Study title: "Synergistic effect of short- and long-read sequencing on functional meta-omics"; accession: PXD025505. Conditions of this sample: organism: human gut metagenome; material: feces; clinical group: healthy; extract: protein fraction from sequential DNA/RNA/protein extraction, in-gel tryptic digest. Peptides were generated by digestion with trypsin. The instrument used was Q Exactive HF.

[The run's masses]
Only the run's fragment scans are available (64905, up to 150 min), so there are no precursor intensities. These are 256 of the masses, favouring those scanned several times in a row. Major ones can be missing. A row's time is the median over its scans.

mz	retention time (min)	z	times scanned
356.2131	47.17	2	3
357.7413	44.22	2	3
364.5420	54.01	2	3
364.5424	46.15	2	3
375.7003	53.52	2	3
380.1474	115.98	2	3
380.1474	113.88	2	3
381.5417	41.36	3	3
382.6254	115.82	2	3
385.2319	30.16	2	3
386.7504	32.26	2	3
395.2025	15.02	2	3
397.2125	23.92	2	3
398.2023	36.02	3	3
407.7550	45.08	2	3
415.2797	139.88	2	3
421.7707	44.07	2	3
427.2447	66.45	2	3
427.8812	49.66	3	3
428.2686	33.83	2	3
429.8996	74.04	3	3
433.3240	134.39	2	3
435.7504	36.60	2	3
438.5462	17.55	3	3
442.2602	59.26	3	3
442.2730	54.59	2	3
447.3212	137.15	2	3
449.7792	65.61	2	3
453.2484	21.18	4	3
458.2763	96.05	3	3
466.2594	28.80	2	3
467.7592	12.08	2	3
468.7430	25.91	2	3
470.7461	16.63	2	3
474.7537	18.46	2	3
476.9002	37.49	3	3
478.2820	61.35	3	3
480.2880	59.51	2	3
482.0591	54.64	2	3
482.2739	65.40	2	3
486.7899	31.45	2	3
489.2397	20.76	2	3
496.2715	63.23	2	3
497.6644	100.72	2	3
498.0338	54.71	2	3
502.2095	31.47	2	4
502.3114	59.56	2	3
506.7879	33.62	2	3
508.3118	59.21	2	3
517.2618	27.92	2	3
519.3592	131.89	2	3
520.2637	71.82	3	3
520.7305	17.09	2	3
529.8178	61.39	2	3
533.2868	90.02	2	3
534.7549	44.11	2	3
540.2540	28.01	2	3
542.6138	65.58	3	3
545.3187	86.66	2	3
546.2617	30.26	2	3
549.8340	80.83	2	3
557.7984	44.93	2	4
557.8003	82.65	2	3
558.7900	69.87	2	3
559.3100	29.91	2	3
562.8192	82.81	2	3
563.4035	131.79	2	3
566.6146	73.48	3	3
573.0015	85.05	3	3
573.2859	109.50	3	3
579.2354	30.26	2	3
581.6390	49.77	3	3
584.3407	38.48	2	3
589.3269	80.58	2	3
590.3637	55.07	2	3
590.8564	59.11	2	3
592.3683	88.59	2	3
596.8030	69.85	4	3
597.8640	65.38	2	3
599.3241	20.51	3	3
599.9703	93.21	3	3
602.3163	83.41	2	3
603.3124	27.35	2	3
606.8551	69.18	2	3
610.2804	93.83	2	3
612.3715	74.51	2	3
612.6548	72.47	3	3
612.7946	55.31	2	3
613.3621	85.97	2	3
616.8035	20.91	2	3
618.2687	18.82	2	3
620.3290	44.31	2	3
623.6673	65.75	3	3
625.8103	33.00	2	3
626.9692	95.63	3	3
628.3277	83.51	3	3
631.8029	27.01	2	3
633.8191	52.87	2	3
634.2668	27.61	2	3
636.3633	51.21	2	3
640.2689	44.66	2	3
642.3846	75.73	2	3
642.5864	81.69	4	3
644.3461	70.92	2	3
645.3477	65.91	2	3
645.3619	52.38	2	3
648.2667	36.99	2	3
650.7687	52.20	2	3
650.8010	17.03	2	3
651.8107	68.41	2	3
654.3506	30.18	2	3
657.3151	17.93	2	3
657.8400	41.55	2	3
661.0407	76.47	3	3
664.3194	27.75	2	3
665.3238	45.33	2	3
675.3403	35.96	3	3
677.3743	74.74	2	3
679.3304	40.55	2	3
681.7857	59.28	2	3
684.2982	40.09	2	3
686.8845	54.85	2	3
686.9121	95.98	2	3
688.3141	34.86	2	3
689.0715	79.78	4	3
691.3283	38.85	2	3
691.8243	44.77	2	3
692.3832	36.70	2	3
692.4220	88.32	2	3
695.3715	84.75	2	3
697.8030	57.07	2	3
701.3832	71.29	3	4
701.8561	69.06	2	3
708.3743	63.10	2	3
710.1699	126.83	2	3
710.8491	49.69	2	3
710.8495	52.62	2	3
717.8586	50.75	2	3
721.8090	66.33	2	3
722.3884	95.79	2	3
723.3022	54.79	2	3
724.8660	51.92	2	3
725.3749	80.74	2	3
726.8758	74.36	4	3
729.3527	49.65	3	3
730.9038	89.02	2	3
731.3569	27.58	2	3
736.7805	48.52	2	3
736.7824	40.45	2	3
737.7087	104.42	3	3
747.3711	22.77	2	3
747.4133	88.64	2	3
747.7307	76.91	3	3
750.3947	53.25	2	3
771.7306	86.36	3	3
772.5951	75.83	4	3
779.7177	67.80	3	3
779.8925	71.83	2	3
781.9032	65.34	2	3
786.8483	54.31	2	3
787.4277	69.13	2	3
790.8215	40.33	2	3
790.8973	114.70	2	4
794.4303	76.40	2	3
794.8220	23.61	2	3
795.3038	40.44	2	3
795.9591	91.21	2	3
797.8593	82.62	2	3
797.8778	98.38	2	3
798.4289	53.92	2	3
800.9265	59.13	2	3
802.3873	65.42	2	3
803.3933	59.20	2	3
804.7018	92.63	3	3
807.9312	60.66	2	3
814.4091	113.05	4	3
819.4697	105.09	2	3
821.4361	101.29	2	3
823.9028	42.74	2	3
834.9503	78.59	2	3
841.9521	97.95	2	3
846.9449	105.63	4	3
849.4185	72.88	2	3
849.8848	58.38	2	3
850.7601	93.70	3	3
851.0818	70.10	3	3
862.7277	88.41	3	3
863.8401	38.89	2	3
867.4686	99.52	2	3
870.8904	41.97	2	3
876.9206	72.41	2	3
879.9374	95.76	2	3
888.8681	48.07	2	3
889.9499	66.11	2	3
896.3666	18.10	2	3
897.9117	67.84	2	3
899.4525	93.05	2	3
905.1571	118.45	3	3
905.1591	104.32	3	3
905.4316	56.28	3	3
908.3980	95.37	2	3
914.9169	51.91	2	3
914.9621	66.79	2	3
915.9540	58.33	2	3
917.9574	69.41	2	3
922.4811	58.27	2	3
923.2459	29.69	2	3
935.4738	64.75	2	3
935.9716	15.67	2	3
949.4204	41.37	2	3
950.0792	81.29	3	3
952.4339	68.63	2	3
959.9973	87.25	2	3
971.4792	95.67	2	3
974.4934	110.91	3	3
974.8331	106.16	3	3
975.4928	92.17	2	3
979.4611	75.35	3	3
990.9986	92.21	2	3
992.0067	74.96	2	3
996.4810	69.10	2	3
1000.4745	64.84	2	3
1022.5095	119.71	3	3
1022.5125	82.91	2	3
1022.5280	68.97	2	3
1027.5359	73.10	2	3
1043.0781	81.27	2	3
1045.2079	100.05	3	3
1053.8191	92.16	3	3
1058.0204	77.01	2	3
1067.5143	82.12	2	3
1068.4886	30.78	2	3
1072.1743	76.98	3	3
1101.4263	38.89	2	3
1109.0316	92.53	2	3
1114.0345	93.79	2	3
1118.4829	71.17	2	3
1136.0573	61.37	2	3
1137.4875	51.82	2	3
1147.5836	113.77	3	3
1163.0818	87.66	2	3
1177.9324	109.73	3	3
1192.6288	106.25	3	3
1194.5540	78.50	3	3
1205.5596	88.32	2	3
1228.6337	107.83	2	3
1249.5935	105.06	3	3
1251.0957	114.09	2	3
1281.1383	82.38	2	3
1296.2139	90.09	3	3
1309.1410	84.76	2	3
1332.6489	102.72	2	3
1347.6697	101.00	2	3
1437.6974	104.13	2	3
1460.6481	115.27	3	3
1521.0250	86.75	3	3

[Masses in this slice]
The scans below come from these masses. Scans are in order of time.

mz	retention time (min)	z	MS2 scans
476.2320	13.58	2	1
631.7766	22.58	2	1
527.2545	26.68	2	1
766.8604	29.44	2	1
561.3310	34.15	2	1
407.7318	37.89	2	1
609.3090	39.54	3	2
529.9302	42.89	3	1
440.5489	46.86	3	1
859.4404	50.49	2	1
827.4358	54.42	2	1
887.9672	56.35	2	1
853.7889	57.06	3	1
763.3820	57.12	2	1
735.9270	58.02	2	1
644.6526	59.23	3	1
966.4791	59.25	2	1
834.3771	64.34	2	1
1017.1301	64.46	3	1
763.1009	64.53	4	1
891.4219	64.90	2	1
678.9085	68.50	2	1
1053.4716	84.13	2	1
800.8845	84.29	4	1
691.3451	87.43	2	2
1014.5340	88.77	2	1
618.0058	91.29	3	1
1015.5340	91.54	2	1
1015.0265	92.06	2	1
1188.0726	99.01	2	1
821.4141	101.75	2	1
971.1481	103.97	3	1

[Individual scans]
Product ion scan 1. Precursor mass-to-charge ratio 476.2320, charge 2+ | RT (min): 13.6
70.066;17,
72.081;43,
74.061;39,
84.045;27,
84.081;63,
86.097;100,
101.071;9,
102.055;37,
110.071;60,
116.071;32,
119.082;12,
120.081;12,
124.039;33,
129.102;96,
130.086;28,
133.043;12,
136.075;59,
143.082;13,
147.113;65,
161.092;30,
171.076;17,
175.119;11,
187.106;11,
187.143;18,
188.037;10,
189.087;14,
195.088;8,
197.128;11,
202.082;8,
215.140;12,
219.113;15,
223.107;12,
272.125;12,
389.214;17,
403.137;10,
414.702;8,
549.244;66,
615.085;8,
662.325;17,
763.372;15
Match: STTIC[+57.0215]GGGAK
Confidence in the match: 0.95
Ion assignments: 86.10: immonium L/I | 129.10: y1-H2O | 549.24: y6 | 147.11: y1 | 84.08: immonium K-NH3 | 74.06: immonium T | 161.09: a2 | 130.09: y1-NH3 | 389.21: y5 | 662.33: y7 | 171.08: b2-H2O | 763.37: y8 | 189.09: b2 | 272.13: b3-H2O | 133.04: immonium C(cam)

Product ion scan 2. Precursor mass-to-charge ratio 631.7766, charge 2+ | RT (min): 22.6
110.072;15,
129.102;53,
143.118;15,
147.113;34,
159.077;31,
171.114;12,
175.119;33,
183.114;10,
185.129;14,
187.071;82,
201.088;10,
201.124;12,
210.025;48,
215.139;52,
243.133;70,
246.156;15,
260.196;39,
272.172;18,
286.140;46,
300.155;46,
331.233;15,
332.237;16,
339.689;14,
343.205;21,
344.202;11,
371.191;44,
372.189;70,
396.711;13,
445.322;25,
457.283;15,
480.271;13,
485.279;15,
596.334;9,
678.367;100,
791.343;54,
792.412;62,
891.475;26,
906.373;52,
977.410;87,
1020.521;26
Match: EGVAGDSNAEEGK
Confidence in the match: 0.60
Alternatives: anything else 0.40
Ion assignments: 977.41: y10 | 187.07: b2 | 129.10: y1-H2O | 906.37: y9 | 286.14: b3 | 147.11: y1 | 159.08: a2
Likely interfering peptide: LEEVNPTHAPR [z=2] - 175.12: y1 | 243.13: b2 | 272.17: y2 | 678.37: y6 | 792.41: y7 | 891.48: y8 | 1020.52: y9

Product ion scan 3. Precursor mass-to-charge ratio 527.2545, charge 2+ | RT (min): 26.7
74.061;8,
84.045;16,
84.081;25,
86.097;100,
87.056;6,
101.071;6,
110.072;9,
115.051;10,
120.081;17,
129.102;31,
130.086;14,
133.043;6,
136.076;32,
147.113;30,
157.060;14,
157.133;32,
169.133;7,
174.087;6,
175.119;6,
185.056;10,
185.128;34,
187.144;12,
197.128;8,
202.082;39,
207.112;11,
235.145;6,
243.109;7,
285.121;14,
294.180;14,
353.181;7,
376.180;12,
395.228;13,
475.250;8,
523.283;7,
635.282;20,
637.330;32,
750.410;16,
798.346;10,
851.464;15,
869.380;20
Match: LAAYC[+57.0215]VNDK
Confidence in the match: 0.99
Ion assignments: 86.10: immonium L/I | 185.13: b2 | 136.08: immonium Y | 157.13: a2 | 129.10: y1-H2O | 147.11: y1 | 84.08: immonium K-NH3 | 869.38: y7 | 635.28: y5 | 130.09: y1-NH3 | 376.18: y3 | 798.35: y6 | 475.25: y4 | 133.04: immonium C(cam) | 87.06: immonium N
Likely interfering peptide: SNTLNQTFK [z=2] - 202.08: b2 | 294.18: y2 | 395.23: y3 | 523.28: y4 | 637.33: y5 | 750.41: y6 | 851.46: y7

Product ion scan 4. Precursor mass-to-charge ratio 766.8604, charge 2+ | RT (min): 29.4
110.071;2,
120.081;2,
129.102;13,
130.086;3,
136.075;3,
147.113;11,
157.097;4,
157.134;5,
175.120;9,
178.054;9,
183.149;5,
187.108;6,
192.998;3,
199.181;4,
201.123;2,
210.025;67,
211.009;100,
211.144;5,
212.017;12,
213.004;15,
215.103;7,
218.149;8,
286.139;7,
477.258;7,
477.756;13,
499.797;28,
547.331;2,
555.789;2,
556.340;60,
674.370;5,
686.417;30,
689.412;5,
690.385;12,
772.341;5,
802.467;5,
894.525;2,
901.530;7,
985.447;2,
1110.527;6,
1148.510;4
Match: VGEVYNVGGHNEMK
Confidence in the match: 0.90
Ion assignments: 129.10: a2 | 147.11: y1 | 286.14: b3 | 772.34: y7 | 157.10: b2 | 1148.51: y10 | 130.09: y1-NH3 | 136.08: immonium Y | 985.45: y9 | 110.07: immonium H

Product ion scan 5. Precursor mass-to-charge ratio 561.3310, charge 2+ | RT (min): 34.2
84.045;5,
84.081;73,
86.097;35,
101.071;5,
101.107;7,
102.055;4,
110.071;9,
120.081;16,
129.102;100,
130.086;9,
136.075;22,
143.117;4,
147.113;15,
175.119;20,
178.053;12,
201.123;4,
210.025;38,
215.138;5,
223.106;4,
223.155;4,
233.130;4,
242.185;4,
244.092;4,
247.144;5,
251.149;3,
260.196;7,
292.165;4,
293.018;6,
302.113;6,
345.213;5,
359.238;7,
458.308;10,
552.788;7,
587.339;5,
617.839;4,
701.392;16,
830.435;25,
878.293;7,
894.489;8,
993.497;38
Match: KVFTVGETLK
Confidence in the match: 0.90
Ion assignments: 129.10: y1-H2O | 84.08: immonium K-NH3 | 86.10: immonium L/I | 120.08: immonium F | 147.11: y1 | 130.09: y1-NH3 | 894.49: y8 | 260.20: y2 | 101.11: a1 | 84.05: immonium E-H2O | 242.19: y2-H2O | 102.06: immonium E

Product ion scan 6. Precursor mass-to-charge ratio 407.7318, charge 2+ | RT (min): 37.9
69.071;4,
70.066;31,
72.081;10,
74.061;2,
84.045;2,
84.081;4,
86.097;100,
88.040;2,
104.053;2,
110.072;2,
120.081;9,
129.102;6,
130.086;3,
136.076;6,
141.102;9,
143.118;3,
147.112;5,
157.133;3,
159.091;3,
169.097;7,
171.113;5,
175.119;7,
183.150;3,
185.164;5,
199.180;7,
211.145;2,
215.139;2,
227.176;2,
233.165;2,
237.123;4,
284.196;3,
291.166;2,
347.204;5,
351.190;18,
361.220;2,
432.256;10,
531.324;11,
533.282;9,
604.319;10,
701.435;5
Match: IPAWATR
Confidence in the match: 0.95
Ion assignments: 86.10: immonium L/I | 70.07: immonium P | 351.19: y6++ | 604.32: y5 | 533.28: y4 | 141.10: internal PA-CO | 175.12: y1 | 169.10: internal PA | 347.20: y3 | 159.09: immonium W | 183.15: a2 | 211.15: b2 | 74.06: immonium T

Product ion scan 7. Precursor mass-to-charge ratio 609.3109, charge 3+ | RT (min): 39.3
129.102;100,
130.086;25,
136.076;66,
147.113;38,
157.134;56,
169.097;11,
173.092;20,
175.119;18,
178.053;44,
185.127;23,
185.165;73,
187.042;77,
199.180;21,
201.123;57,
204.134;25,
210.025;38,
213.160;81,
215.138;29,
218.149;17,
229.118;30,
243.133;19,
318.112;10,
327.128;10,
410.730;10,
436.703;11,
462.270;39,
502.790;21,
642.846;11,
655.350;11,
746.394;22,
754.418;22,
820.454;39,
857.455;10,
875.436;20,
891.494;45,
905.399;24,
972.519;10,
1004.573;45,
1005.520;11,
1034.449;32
Match: unknown

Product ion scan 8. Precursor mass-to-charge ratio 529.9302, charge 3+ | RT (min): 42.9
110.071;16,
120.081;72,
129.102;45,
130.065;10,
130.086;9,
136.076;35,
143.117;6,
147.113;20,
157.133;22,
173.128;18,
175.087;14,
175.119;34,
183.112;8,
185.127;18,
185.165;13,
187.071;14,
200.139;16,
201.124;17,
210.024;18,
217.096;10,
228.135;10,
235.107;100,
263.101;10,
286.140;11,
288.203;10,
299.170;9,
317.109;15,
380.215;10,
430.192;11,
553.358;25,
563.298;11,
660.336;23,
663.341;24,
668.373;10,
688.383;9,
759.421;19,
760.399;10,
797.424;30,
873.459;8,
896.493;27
Match: DFSDNLVEDHKIR
Confidence in the match: 0.99
Ion assignments: 235.11: a2 | 120.08: immonium F | 175.12: y1 | 797.42: y6 | 896.49: y7 | 553.36: y4 | 663.34: y11++ | 110.07: immonium H | 200.14: y3-NH3++ | 317.11: internal SDN | 430.19: internal SDNL | 668.37: y5 | 288.20: y2 | 228.14: internal NL | 263.10: b2

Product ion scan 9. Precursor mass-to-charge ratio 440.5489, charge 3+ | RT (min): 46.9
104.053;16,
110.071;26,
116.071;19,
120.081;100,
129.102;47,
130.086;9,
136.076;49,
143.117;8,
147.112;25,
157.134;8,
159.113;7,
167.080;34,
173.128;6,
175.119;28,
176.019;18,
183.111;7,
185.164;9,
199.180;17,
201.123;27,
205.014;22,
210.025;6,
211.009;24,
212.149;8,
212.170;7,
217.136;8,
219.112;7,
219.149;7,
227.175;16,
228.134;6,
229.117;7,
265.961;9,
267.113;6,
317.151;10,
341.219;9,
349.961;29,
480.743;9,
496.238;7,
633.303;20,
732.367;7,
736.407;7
Match: EMVDIVHEYGK
Confidence in the match: 0.99
Ion assignments: 136.08: immonium Y | 129.10: y1-H2O | 110.07: immonium H | 147.11: y1 | 633.30: y5 | 104.05: immonium M | 317.15: y5++ | 130.09: y1-NH3 | 480.74: y8++ | 732.37: y6 | 496.24: y4

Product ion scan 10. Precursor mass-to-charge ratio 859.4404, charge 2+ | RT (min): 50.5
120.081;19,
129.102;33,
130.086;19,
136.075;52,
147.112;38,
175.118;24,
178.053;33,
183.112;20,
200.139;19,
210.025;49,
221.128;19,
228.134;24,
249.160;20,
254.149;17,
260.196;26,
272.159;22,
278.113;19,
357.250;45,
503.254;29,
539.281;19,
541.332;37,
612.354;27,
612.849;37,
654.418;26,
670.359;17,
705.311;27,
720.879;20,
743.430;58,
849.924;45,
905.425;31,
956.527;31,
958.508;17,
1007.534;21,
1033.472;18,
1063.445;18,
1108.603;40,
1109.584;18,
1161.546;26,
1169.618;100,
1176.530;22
Match: IGTYNPNTNPATVDLK
Confidence in the match: 0.90
Ion assignments: 1169.62: y11 | 743.43: y7 | 136.08: immonium Y | 147.11: y1 | 129.10: y1-H2O | 260.20: y2 | 272.16: b3 | 130.09: y1-NH3 | 958.51: y9 | 254.15: b3-H2O

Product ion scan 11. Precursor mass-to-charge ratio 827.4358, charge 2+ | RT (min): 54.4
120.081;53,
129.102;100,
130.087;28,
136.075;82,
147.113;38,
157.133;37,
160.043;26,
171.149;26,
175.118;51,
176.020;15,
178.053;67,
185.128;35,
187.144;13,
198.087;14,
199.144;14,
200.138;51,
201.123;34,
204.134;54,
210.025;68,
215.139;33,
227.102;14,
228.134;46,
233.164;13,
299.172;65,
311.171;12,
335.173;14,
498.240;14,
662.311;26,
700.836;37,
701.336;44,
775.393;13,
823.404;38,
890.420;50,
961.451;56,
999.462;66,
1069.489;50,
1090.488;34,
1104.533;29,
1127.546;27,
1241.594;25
Match: ALNINKPGFAEYMGK at M+1
Confidence in the match: 0.50
Alternatives: AININKPGFAEYMGK at M+1 0.50
Ion assignments, taking the likeliest candidate: 129.10: y1-H2O | 136.08: immonium Y | 999.46: y9 | 299.17: b3 | 204.13: y2 | 120.08: immonium F | 147.11: y1 | 157.13: a2 | 185.13: b2 | 130.09: y1-NH3 | 1127.55: y10 | 1241.59: y11 | 335.17: y3 | 498.24: y4

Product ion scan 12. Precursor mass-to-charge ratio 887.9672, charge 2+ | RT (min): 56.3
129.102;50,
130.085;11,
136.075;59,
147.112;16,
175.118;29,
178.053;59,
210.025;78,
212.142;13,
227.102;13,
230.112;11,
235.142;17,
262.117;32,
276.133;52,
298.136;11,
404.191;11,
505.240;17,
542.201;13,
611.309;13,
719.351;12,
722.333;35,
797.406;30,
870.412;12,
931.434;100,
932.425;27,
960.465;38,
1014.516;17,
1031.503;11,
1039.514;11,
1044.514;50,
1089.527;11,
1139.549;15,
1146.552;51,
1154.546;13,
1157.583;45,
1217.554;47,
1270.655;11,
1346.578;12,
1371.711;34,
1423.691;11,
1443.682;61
Match: FQQTLILPDDVDKDK
Confidence in the match: 0.99
Ion assignments: 931.43: y8 | 276.13: b2 | 129.10: y1-H2O | 1044.51: y9 | 1157.58: y10 | 1371.71: y12 | 505.24: b4 | 147.11: y1 | 1154.55: b10-NH3 | 719.35: y6 | 404.19: b3 | 130.09: y1-NH3 | 1270.66: b11

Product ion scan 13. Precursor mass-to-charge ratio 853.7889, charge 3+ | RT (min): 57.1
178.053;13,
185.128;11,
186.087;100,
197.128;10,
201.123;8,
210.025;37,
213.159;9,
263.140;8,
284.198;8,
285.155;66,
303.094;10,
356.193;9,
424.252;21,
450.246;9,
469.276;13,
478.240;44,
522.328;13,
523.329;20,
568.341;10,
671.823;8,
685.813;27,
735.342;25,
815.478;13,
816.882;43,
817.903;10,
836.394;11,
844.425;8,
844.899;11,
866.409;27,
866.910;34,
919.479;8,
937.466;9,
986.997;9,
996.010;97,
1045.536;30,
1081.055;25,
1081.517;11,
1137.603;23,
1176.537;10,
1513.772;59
Match: GNLIIGSDAEEAEKITDISALASLK at M+1
Confidence in the match: 0.45
Alternatives: anything else 0.55
Ion assignments: 996.01: y19++ | 285.16: b3 | 1081.06: y21++ | 1137.60: y22++ | 1081.52: b11-H2O | 568.34: b6 | 987.00: y19-H2O++ | 201.12: y4-NH3++ | 284.20: internal IIG

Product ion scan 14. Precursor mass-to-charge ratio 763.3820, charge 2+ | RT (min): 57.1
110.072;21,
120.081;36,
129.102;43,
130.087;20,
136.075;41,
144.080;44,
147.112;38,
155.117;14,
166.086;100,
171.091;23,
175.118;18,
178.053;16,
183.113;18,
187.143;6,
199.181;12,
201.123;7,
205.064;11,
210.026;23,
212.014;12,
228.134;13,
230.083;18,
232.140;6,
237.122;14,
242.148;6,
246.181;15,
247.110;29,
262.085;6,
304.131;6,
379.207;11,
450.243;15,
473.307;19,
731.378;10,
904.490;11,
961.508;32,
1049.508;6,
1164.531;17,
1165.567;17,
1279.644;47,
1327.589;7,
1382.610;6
Match: VM[+15.9949]GGGFGGC[+57.0215]TINLVK
Confidence in the match: 0.99
Ion assignments: 1279.64: y13 | 129.10: y1-H2O | 147.11: y1 | 120.08: immonium F | 961.51: y9 | 247.11: b2 | 130.09: y1-NH3 | 473.31: y4 | 183.11: b2-CH4SO | 246.18: y2 | 904.49: y8 | 731.38: precursor-CH4SO++ | 304.13: b3 | 262.09: internal M[+15.9949]GG

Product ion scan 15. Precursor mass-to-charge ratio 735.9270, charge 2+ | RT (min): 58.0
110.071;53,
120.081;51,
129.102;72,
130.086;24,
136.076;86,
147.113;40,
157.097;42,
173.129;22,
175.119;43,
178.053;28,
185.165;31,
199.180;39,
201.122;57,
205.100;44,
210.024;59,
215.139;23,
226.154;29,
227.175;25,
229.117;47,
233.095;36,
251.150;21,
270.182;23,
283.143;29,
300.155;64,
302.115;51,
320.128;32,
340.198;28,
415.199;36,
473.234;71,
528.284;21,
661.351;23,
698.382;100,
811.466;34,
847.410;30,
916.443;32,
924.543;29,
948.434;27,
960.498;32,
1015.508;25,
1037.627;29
Match: TMSILLIPKPNKD at M+1
Confidence in the match: 0.99
Ion assignments: 698.38: y6 | 473.23: y4 | 302.12: b3-H2O | 205.10: a2 | 415.20: b4-H2O | 233.10: b2 | 811.47: y7 | 320.13: b3 | 924.54: y8 | 1037.63: y9 | 340.20: internal KPN | 528.28: b5-H2O

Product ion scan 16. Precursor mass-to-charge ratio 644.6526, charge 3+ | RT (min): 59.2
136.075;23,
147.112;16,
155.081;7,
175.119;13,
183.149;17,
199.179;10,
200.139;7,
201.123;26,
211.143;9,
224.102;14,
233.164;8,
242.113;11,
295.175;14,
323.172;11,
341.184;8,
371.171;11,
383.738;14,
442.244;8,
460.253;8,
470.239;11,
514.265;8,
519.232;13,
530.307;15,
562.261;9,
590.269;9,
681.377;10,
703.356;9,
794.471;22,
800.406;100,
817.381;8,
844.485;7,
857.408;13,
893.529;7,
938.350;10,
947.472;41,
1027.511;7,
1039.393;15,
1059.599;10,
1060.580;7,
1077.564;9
Match: IQRPWLVTSC[+57.0215]EWNDK
Confidence in the match: 0.90
Ion assignments: 794.47: b6 | 147.11: y1 | 1039.39: y8 | 681.38: b5 | 938.35: y7 | 562.26: y4 | 893.53: b7
Likely interfering peptide: GPSVFPLAPC[+57.0215]SR [z=2] - 155.08: b2 | 175.12: y1 | 242.11: b3 | 519.23: y4 | 590.27: y5 | 703.36: y6 | 800.41: y7 | 947.47: y8

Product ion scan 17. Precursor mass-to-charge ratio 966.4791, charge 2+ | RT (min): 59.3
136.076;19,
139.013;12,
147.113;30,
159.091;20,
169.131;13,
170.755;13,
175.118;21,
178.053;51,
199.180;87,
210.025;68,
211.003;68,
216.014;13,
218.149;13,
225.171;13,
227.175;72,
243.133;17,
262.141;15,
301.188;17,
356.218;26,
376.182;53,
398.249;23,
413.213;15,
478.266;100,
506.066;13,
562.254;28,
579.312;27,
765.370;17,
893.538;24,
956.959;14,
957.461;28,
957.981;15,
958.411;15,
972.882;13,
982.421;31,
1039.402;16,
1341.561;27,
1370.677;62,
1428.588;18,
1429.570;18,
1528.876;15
Same neutral mass as scan 16, at another charge and at about the same time. Shared peaks include scan 16's b7, y1, y4 and y8.
Match: IQRPWLVTSC[+57.0215]EWNDK
Confidence in the match: 0.90
Ion assignments: 1370.68: b11 | 376.18: y3 | 147.11: y1 | 562.25: y4 | 957.46: precursor-H2O++ | 893.54: b7 | 398.25: b3 | 159.09: immonium W | 1039.40: y8 | 957.98: precursor-NH3++ | 262.14: y2

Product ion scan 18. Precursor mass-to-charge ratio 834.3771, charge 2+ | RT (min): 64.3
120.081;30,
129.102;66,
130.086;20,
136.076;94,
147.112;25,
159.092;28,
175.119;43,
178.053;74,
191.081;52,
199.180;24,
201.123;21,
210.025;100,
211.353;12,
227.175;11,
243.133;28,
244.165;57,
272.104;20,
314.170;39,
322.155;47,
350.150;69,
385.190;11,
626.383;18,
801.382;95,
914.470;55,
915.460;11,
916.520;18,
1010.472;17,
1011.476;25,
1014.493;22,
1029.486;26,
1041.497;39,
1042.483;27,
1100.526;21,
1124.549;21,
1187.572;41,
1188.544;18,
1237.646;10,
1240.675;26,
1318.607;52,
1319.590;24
Match: YWMSADLPNASAADR
Confidence in the match: 0.99
Ion assignments: 801.38: y8 | 136.08: immonium Y | 350.15: b2 | 914.47: y9 | 1318.61: y13 | 322.16: a2 | 175.12: y1 | 1187.57: y12 | 159.09: immonium W | 1029.49: y10 | 1011.48: y10-H2O | 1100.53: y11

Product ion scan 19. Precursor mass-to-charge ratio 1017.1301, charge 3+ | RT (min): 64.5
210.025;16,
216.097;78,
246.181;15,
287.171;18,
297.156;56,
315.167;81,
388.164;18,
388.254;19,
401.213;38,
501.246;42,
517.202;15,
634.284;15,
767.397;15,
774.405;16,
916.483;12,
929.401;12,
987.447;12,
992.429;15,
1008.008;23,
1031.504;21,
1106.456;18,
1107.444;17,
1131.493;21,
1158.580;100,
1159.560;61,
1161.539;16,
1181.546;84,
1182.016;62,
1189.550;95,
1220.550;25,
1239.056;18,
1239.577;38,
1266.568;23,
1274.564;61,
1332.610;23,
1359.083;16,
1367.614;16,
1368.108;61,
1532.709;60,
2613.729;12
Match: NTVWWTSDEYKNDNHPASEEAWAAVK at M+1
Confidence in the match: 0.60
Alternatives: NTVWWTSDEYKNDN[+0.9840]HPASEEAWAAVK 0.15; NTVWWTSDEYKN[+0.9840]DNHPASEEAWAAVK 0.15
Ion assignments, taking the likeliest candidate: 1158.58: y11 | 1181.55: y21++ | 315.17: b3 | 216.10: b2 | 1274.56: y22++ | 1368.11: y23++ 13C | 297.16: b3-H2O | 501.25: b4 | 388.25: y4 | 287.17: a3 | 1367.61: y23++ | 1359.08: y23-NH3++ | 774.41: y7 | 246.18: y2

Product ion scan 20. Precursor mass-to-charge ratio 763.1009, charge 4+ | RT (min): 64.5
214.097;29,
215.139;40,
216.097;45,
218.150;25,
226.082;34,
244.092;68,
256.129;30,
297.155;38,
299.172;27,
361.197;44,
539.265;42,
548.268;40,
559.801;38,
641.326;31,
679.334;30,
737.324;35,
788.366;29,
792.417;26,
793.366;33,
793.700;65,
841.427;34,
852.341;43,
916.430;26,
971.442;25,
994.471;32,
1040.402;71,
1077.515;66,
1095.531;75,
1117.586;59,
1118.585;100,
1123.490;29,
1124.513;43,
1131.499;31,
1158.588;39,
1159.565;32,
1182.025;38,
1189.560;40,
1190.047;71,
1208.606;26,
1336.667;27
Match: NTVWWTSDEYKN[+0.9840]DNHPASEEAWAAVK
Confidence in the match: 0.25
Alternatives: NTVWWTSDEYKNDN[+0.9840]HPASEEAWAAVK 0.25; NTVWWTSDEYKNDNHPASEEAWAAVK at M+1 0.10; anything else 0.40
Ion assignments, taking the likeliest candidate: 216.10: b2 | 1158.59: y11 | 297.16: b3-H2O | 1182.03: y21++ | 1131.50: y20++ | 788.37: b6

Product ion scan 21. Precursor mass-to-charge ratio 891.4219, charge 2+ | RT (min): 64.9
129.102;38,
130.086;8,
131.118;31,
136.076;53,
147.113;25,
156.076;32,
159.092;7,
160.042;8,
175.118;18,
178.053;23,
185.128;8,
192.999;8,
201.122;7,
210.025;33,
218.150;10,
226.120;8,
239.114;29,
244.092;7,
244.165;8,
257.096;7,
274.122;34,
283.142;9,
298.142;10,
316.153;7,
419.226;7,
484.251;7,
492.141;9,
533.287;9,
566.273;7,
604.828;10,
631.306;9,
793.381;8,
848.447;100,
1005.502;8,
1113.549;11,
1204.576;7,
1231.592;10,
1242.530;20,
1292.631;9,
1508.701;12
Match: LC[+57.0215]SEDDTLPAFSVEAK
Confidence in the match: 0.90
Ion assignments: 848.45: y8 | 129.10: y1-H2O | 274.12: b2 | 147.11: y1 | 1508.70: y14 | 218.15: y2 | 1292.63: y12 | 533.29: y5 | 631.31: internal PAFSVE | 492.14: internal C[+57.0215]SED | 130.09: y1-NH3 | 201.12: y2-NH3

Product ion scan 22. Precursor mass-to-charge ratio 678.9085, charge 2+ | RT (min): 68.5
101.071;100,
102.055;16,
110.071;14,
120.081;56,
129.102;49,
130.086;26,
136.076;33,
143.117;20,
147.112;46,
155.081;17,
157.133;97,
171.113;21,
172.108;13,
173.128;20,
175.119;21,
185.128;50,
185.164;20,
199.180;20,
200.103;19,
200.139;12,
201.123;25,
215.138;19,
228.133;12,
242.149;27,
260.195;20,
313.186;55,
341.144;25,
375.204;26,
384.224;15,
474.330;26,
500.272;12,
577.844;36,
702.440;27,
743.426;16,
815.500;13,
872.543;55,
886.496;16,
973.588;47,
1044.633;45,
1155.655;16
Match: ALQATGLEVTLIK
Confidence in the match: 0.99
Ion assignments: 101.07: immonium Q | 157.13: a2 | 872.54: y8 | 313.19: b3 | 185.13: b2 | 129.10: y1-H2O | 973.59: y9 | 147.11: y1 | 1044.63: y10 | 577.84: y11-H2O++ | 242.15: internal LQ | 702.44: y6 | 474.33: y4 | 130.09: y1-NH3 | 201.12: internal VT | 171.11: internal GL | 143.12: internal GL-CO | 260.20: y2 | 173.13: internal VT-CO | 200.10: internal QA | 215.14: internal TL | 102.06: immonium E | 1155.66: y11-NH3 | 384.22: b4 | 172.11: internal QA-CO

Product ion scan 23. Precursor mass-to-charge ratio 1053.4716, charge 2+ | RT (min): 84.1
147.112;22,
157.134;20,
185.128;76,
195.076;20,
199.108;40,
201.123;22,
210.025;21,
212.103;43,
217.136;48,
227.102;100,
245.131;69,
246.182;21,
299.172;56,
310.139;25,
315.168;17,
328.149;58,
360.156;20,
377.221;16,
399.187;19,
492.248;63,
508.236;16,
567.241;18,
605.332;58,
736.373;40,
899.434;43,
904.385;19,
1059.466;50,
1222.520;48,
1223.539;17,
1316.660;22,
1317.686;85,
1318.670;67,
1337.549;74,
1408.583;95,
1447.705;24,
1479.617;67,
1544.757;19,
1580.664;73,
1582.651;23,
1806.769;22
Match: LANPETAADYC[+57.0215]YMIDMVK at M+1
Confidence in the match: 0.99
Ion assignments: 227.10: internal PE | 1408.58: y11 | 185.13: b2 | 1337.55: y10 | 1580.66: y13 | 245.13: internal MI | 1479.62: y12 | 492.25: y4 | 328.15: internal PET | 605.33: y5 | 299.17: b3 | 1059.47: y8 | 217.14: internal MI-CO | 1222.52: y9 | 899.43: y7 | 212.10: internal NP | 199.11: internal PE-CO | 736.37: y6 | 310.14: internal PET-H2O | 147.11: y1 | 1806.77: y15 | 246.18: y2 | 157.13: a2 | 360.16: internal MID | 399.19: internal PETA | 377.22: y3 | 508.24: b5-NH3

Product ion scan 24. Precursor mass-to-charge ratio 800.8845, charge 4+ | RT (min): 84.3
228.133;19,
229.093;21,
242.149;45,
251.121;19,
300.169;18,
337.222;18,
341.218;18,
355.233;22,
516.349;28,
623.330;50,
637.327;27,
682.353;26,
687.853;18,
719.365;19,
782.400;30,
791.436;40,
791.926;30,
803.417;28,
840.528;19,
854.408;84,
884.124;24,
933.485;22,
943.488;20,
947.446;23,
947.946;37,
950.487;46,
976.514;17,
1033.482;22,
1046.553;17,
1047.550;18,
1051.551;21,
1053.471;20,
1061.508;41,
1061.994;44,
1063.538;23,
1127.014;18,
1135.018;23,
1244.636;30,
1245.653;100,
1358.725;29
Match: TVNNTLGVMFGGNWGGDDGDKIFGDDGALKK at M+2
Confidence in the match: 0.30
Alternatives: TVNN[+0.9840]TLGVMFGGNWGGDDGDKIFGDDGALKK at M+1 0.25; TVN[+0.9840]NTLGVMFGGNWGGDDGDKIFGDDGALKK at M+1 0.20; TVNNTLGVMFGGN[+0.9840]WGGDDGDKIFGDDGALKK at M+1 0.15
Ion assignments, taking the likeliest candidate: 854.41: y17++ | 950.49: y9 | 242.15: internal GAL | 1061.51: y21++ | 947.95: y18++ 13C | 782.40: b8-NH3 | 803.42: y8 | 516.35: y5 | 682.35: y13++ | 947.45: y18++ | 1135.02: y22++ | 229.09: internal GGN | 1047.55: y10-NH3 13C | 1046.55: y10-NH3

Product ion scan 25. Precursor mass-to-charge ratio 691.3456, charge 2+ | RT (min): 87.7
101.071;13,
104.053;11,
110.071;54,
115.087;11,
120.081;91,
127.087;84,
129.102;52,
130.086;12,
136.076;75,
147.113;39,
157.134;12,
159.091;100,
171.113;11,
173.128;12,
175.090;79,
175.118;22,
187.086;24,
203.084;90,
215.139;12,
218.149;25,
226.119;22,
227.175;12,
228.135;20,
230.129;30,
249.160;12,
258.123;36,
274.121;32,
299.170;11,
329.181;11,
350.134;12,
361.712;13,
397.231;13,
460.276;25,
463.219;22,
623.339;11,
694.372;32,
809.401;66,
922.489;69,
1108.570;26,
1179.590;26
Match: AMAWLDAYLEAK
Confidence in the match: 0.99
Ion assignments: 159.09: immonium W | 203.08: b2 | 175.09: a2 | 136.08: immonium Y | 922.49: y8 | 809.40: y7 | 129.10: y1-H2O | 147.11: y1 | 258.12: internal AW | 694.37: y6 | 274.12: b3 | 230.13: internal AW-CO | 1108.57: y9 | 1179.59: y10 | 218.15: y2 | 460.28: y4 | 463.22: internal LDAY | 350.13: internal DAY | 130.09: y1-NH3 | 329.18: y3-H2O | 104.05: immonium M | 623.34: y5

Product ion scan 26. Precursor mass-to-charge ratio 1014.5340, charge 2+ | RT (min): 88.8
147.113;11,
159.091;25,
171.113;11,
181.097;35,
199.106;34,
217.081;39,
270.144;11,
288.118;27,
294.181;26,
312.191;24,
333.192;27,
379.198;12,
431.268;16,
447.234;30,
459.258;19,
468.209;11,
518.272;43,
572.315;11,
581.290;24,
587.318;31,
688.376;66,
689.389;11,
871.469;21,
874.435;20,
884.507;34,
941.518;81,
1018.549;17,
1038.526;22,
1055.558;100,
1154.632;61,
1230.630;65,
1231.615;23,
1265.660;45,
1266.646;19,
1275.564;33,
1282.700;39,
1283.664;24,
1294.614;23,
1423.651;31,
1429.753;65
Match: SEAPTLFQVNGPVGLANWK
Confidence in the match: 0.99
Ion assignments: 1055.56: y10 | 941.52: y9 | 688.38: y6 | 1429.75: y13 | 1154.63: y11 | 1265.66: y12-NH3 | 518.27: y4 | 1282.70: y12 | 217.08: b2 | 181.10: internal PT-H2O | 199.11: internal PT | 587.32: internal PTLFQ | 447.23: y3 | 288.12: b3 | 333.19: y2 | 294.18: internal PTL-H2O | 159.09: immonium W | 312.19: internal PTL | 581.29: b6-H2O | 1038.53: y10-NH3 | 874.44: b8 | 459.26: internal PTLF | 171.11: internal GL | 468.21: b5-H2O | 147.11: y1 | 270.14: internal APT

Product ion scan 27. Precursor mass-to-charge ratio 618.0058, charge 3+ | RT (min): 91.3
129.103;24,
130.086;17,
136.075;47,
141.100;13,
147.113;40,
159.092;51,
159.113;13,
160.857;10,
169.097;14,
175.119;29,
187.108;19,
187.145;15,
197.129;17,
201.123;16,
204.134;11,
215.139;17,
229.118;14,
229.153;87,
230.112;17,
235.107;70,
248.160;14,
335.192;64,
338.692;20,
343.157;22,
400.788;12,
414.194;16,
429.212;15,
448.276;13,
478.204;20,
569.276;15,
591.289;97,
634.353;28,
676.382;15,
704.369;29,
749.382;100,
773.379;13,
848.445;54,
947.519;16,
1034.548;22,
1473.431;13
Match: IPDHQILSVVDWLSTK at M+1
Confidence in the match: 0.99
Ion assignments: 749.38: y6 | 591.29: b5 | 335.19: y3 | 848.45: y7 | 159.09: y3-H2O++ | 147.11: y1 | 704.37: b6 | 634.35: y5 | 129.10: y1-H2O | 1034.55: y9 | 478.20: internal PDHQ | 187.11: internal SV | 130.09: y1-NH3 | 947.52: y8 | 201.12: internal LS | 169.10: internal SV-H2O | 248.16: y2 | 448.28: y4 | 159.11: internal SV-CO

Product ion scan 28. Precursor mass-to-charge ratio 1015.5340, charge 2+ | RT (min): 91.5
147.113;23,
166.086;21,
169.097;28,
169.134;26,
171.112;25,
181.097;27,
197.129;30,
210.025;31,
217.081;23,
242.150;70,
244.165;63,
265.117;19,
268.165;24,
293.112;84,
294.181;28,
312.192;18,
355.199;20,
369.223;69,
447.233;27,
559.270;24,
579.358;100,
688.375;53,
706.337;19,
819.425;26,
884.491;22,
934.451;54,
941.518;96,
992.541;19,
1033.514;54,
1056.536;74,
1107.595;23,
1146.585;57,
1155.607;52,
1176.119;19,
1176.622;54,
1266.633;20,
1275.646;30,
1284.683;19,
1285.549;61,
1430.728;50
Match: SEAPTLFQVN[+0.9840]GPVGLANWK at M+1
Confidence in the match: 0.80
Alternatives: anything else 0.20
Ion assignments: 941.52: y9 | 1056.54: y10 | 242.15: internal GLA | 688.38: y6 | 1155.61: y11 | 1430.73: y13 | 294.18: internal PTL-H2O | 447.23: y3 | 217.08: b2 | 147.11: y1 | 884.49: y8 | 1266.63: y12-NH3 | 312.19: internal PTL

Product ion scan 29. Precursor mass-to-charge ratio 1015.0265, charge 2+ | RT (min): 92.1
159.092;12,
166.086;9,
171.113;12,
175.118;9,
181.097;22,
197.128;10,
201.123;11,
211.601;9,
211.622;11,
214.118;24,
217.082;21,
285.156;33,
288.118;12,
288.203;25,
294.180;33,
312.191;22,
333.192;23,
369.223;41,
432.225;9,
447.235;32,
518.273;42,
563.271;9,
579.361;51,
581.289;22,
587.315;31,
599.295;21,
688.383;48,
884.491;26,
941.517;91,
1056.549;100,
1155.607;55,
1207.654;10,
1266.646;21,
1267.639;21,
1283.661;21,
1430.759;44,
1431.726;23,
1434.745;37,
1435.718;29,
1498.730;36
Against scan 26, the neutral mass is about 0.99 Da heavier. The peaks in common include that scan's b2, b3, y2, y3, y4, y6 and y9. Shifted by that mass: scan 26's y10 to 1056.55, y11 to 1155.61, y12 to 1283.66, y13 to 1430.76.
Match: SEAPTLFQVN[+0.9840]GPVGLANWK
Confidence in the match: 0.99
Ion assignments: 1056.55: y10 | 941.52: y9 | 1155.61: y11 | 688.38: y6 | 1430.76: y13 | 518.27: y4 | 294.18: internal PTL-H2O | 447.24: y3 | 587.32: internal PTLFQ | 884.49: y8 | 333.19: y2 | 312.19: internal PTL | 581.29: b6-H2O | 1267.64: y12-NH3 13C | 599.30: b6 | 1266.65: y12-NH3 | 1283.66: y12 | 217.08: b2 | 159.09: immonium W | 171.11: internal GL | 288.12: b3 | 197.13: internal PV

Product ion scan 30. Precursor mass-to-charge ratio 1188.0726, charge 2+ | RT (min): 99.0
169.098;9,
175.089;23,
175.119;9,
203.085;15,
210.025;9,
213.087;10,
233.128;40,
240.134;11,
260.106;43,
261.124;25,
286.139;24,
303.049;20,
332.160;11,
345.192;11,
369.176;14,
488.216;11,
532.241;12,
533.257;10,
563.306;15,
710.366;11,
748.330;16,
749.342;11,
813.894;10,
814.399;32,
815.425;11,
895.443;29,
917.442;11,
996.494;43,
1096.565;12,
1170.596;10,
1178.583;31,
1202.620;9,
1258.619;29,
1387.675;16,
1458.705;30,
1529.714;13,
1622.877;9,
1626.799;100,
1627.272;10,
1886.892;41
Match: AMGIDPYPAAEYVTNAFSTDIK at M+1
Confidence in the match: 0.99
Ion assignments: 1626.80: y15 | 996.49: y9 | 260.11: b3 | 1886.89: y17 | 233.13: internal PY-CO | 814.40: y15++ 13C | 1178.58: precursor-H2O++ | 1458.71: y13 | 1258.62: y11 | 895.44: y8 | 261.12: internal PY | 286.14: internal GID | 175.09: a2 | 748.33: b7 | 1387.68: y12 | 563.31: y5 | 203.09: b2 | 369.18: internal PAAE | 532.24: internal PAAEY | 710.37: y6 | 332.16: internal YPA | 240.13: internal PAA | 488.22: b5 | 813.89: y15++ | 213.09: internal DP | 169.10: internal PA

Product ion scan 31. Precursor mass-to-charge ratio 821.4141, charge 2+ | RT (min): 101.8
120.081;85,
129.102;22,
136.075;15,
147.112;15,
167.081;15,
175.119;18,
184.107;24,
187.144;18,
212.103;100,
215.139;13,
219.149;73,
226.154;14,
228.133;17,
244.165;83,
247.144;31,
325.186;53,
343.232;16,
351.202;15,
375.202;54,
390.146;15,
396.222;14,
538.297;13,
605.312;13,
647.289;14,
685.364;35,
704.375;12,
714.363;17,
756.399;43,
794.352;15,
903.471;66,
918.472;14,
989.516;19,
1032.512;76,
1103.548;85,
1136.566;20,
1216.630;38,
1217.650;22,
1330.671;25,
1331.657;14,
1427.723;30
Match: FVQMFADVVMMVPK
Confidence in the match: 0.99
Ion assignments: 120.08: immonium F | 244.17: y2 | 219.15: a2 | 375.20: b3 | 247.14: b2 | 129.10: y1-H2O | 1136.57: y10 | 989.52: y9 | 343.23: y3 | 147.11: y1 | 226.15: y2-H2O | 918.47: y8 | 605.31: y5 | 704.38: y6
Likely interfering peptide: ITPNLAEFAFSLYR [z=2] - 175.12: y1 | 215.14: b2 | 538.30: y4 | 685.36: y5 | 756.40: y6 | 903.47: y7 | 1032.51: y8 | 1103.55: y9 | 1216.63: y10 | 1330.67: y11 | 1427.72: y12

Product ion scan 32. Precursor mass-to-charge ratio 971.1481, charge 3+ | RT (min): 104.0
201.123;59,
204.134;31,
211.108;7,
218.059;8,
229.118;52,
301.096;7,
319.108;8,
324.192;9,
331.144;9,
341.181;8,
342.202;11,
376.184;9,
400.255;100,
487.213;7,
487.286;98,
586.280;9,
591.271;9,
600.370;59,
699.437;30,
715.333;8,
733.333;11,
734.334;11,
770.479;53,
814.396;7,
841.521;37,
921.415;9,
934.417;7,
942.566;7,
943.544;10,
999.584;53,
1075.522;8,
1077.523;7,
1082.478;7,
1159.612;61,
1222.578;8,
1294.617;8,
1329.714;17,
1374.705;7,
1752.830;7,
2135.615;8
Match: EVLFDEVKDFAEC[+57.0215]GLC[+57.0215]GTAAVISPVGK
Confidence in the match: 0.99
Ion assignments: 400.26: y4 | 487.29: y5 | 1159.61: y12 | 600.37: y6 | 201.12: a2 | 770.48: y8 | 999.58: y11 | 229.12: b2 | 841.52: y9 | 204.13: y2 | 699.44: y7 | 1329.71: y14 | 342.20: b3 | 733.33: b6 | 331.14: internal C[+57.0215]GL | 324.19: b3-H2O | 586.28: b5-H2O | 376.18: internal LFD | 1075.52: b9 | 218.06: internal C[+57.0215]G | 715.33: b6-H2O | 341.18: internal SPVG | 1222.58: b10 | 319.11: internal C[+57.0215]GT | 301.10: internal C[+57.0215]GT-H2O | 211.11: b2-H2O | 1752.83: b15 | 942.57: y10 | 814.40: b7-H2O

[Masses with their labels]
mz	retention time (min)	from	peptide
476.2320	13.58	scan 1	STTIC[+57.0215]GGGAK
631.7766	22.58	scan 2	EGVAGDSNAEEGK (uncertain)
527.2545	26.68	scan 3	LAAYC[+57.0215]VNDK
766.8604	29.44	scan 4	VGEVYNVGGHNEMK
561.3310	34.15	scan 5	KVFTVGETLK
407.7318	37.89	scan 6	IPAWATR
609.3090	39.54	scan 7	not assigned
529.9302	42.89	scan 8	DFSDNLVEDHKIR
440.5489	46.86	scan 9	EMVDIVHEYGK
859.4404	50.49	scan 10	IGTYNPNTNPATVDLK
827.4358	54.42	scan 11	ALNINKPGFAEYMGK at M+1 (I or L uncertain)
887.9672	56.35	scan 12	FQQTLILPDDVDKDK
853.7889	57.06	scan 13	GNLIIGSDAEEAEKITDISALASLK at M+1 (only a guess)
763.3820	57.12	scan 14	VM[+15.9949]GGGFGGC[+57.0215]TINLVK
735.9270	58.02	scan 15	TMSILLIPKPNKD at M+1
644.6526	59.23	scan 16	IQRPWLVTSC[+57.0215]EWNDK
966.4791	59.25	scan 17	IQRPWLVTSC[+57.0215]EWNDK
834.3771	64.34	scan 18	YWMSADLPNASAADR
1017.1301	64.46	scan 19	NTVWWTSDEYKNDNHPASEEAWAAVK at M+1 (uncertain)
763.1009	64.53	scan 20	NTVWWTSDEYKN[+0.9840]DNHPASEEAWAAVK (only a guess)
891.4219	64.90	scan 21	LC[+57.0215]SEDDTLPAFSVEAK
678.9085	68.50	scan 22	ALQATGLEVTLIK
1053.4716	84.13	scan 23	LANPETAADYC[+57.0215]YMIDMVK at M+1
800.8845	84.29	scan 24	TVNNTLGVMFGGNWGGDDGDKIFGDDGALKK at M+2 (uncertain)
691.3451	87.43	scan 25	AMAWLDAYLEAK
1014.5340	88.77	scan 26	SEAPTLFQVNGPVGLANWK
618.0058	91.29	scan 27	IPDHQILSVVDWLSTK at M+1
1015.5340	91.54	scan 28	SEAPTLFQVN[+0.9840]GPVGLANWK at M+1 (uncertain)
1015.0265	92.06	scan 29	SEAPTLFQVN[+0.9840]GPVGLANWK
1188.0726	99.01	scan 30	AMGIDPYPAAEYVTNAFSTDIK at M+1
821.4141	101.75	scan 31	FVQMFADVVMMVPK
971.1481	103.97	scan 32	EVLFDEVKDFAEC[+57.0215]GLC[+57.0215]GTAAVISPVGK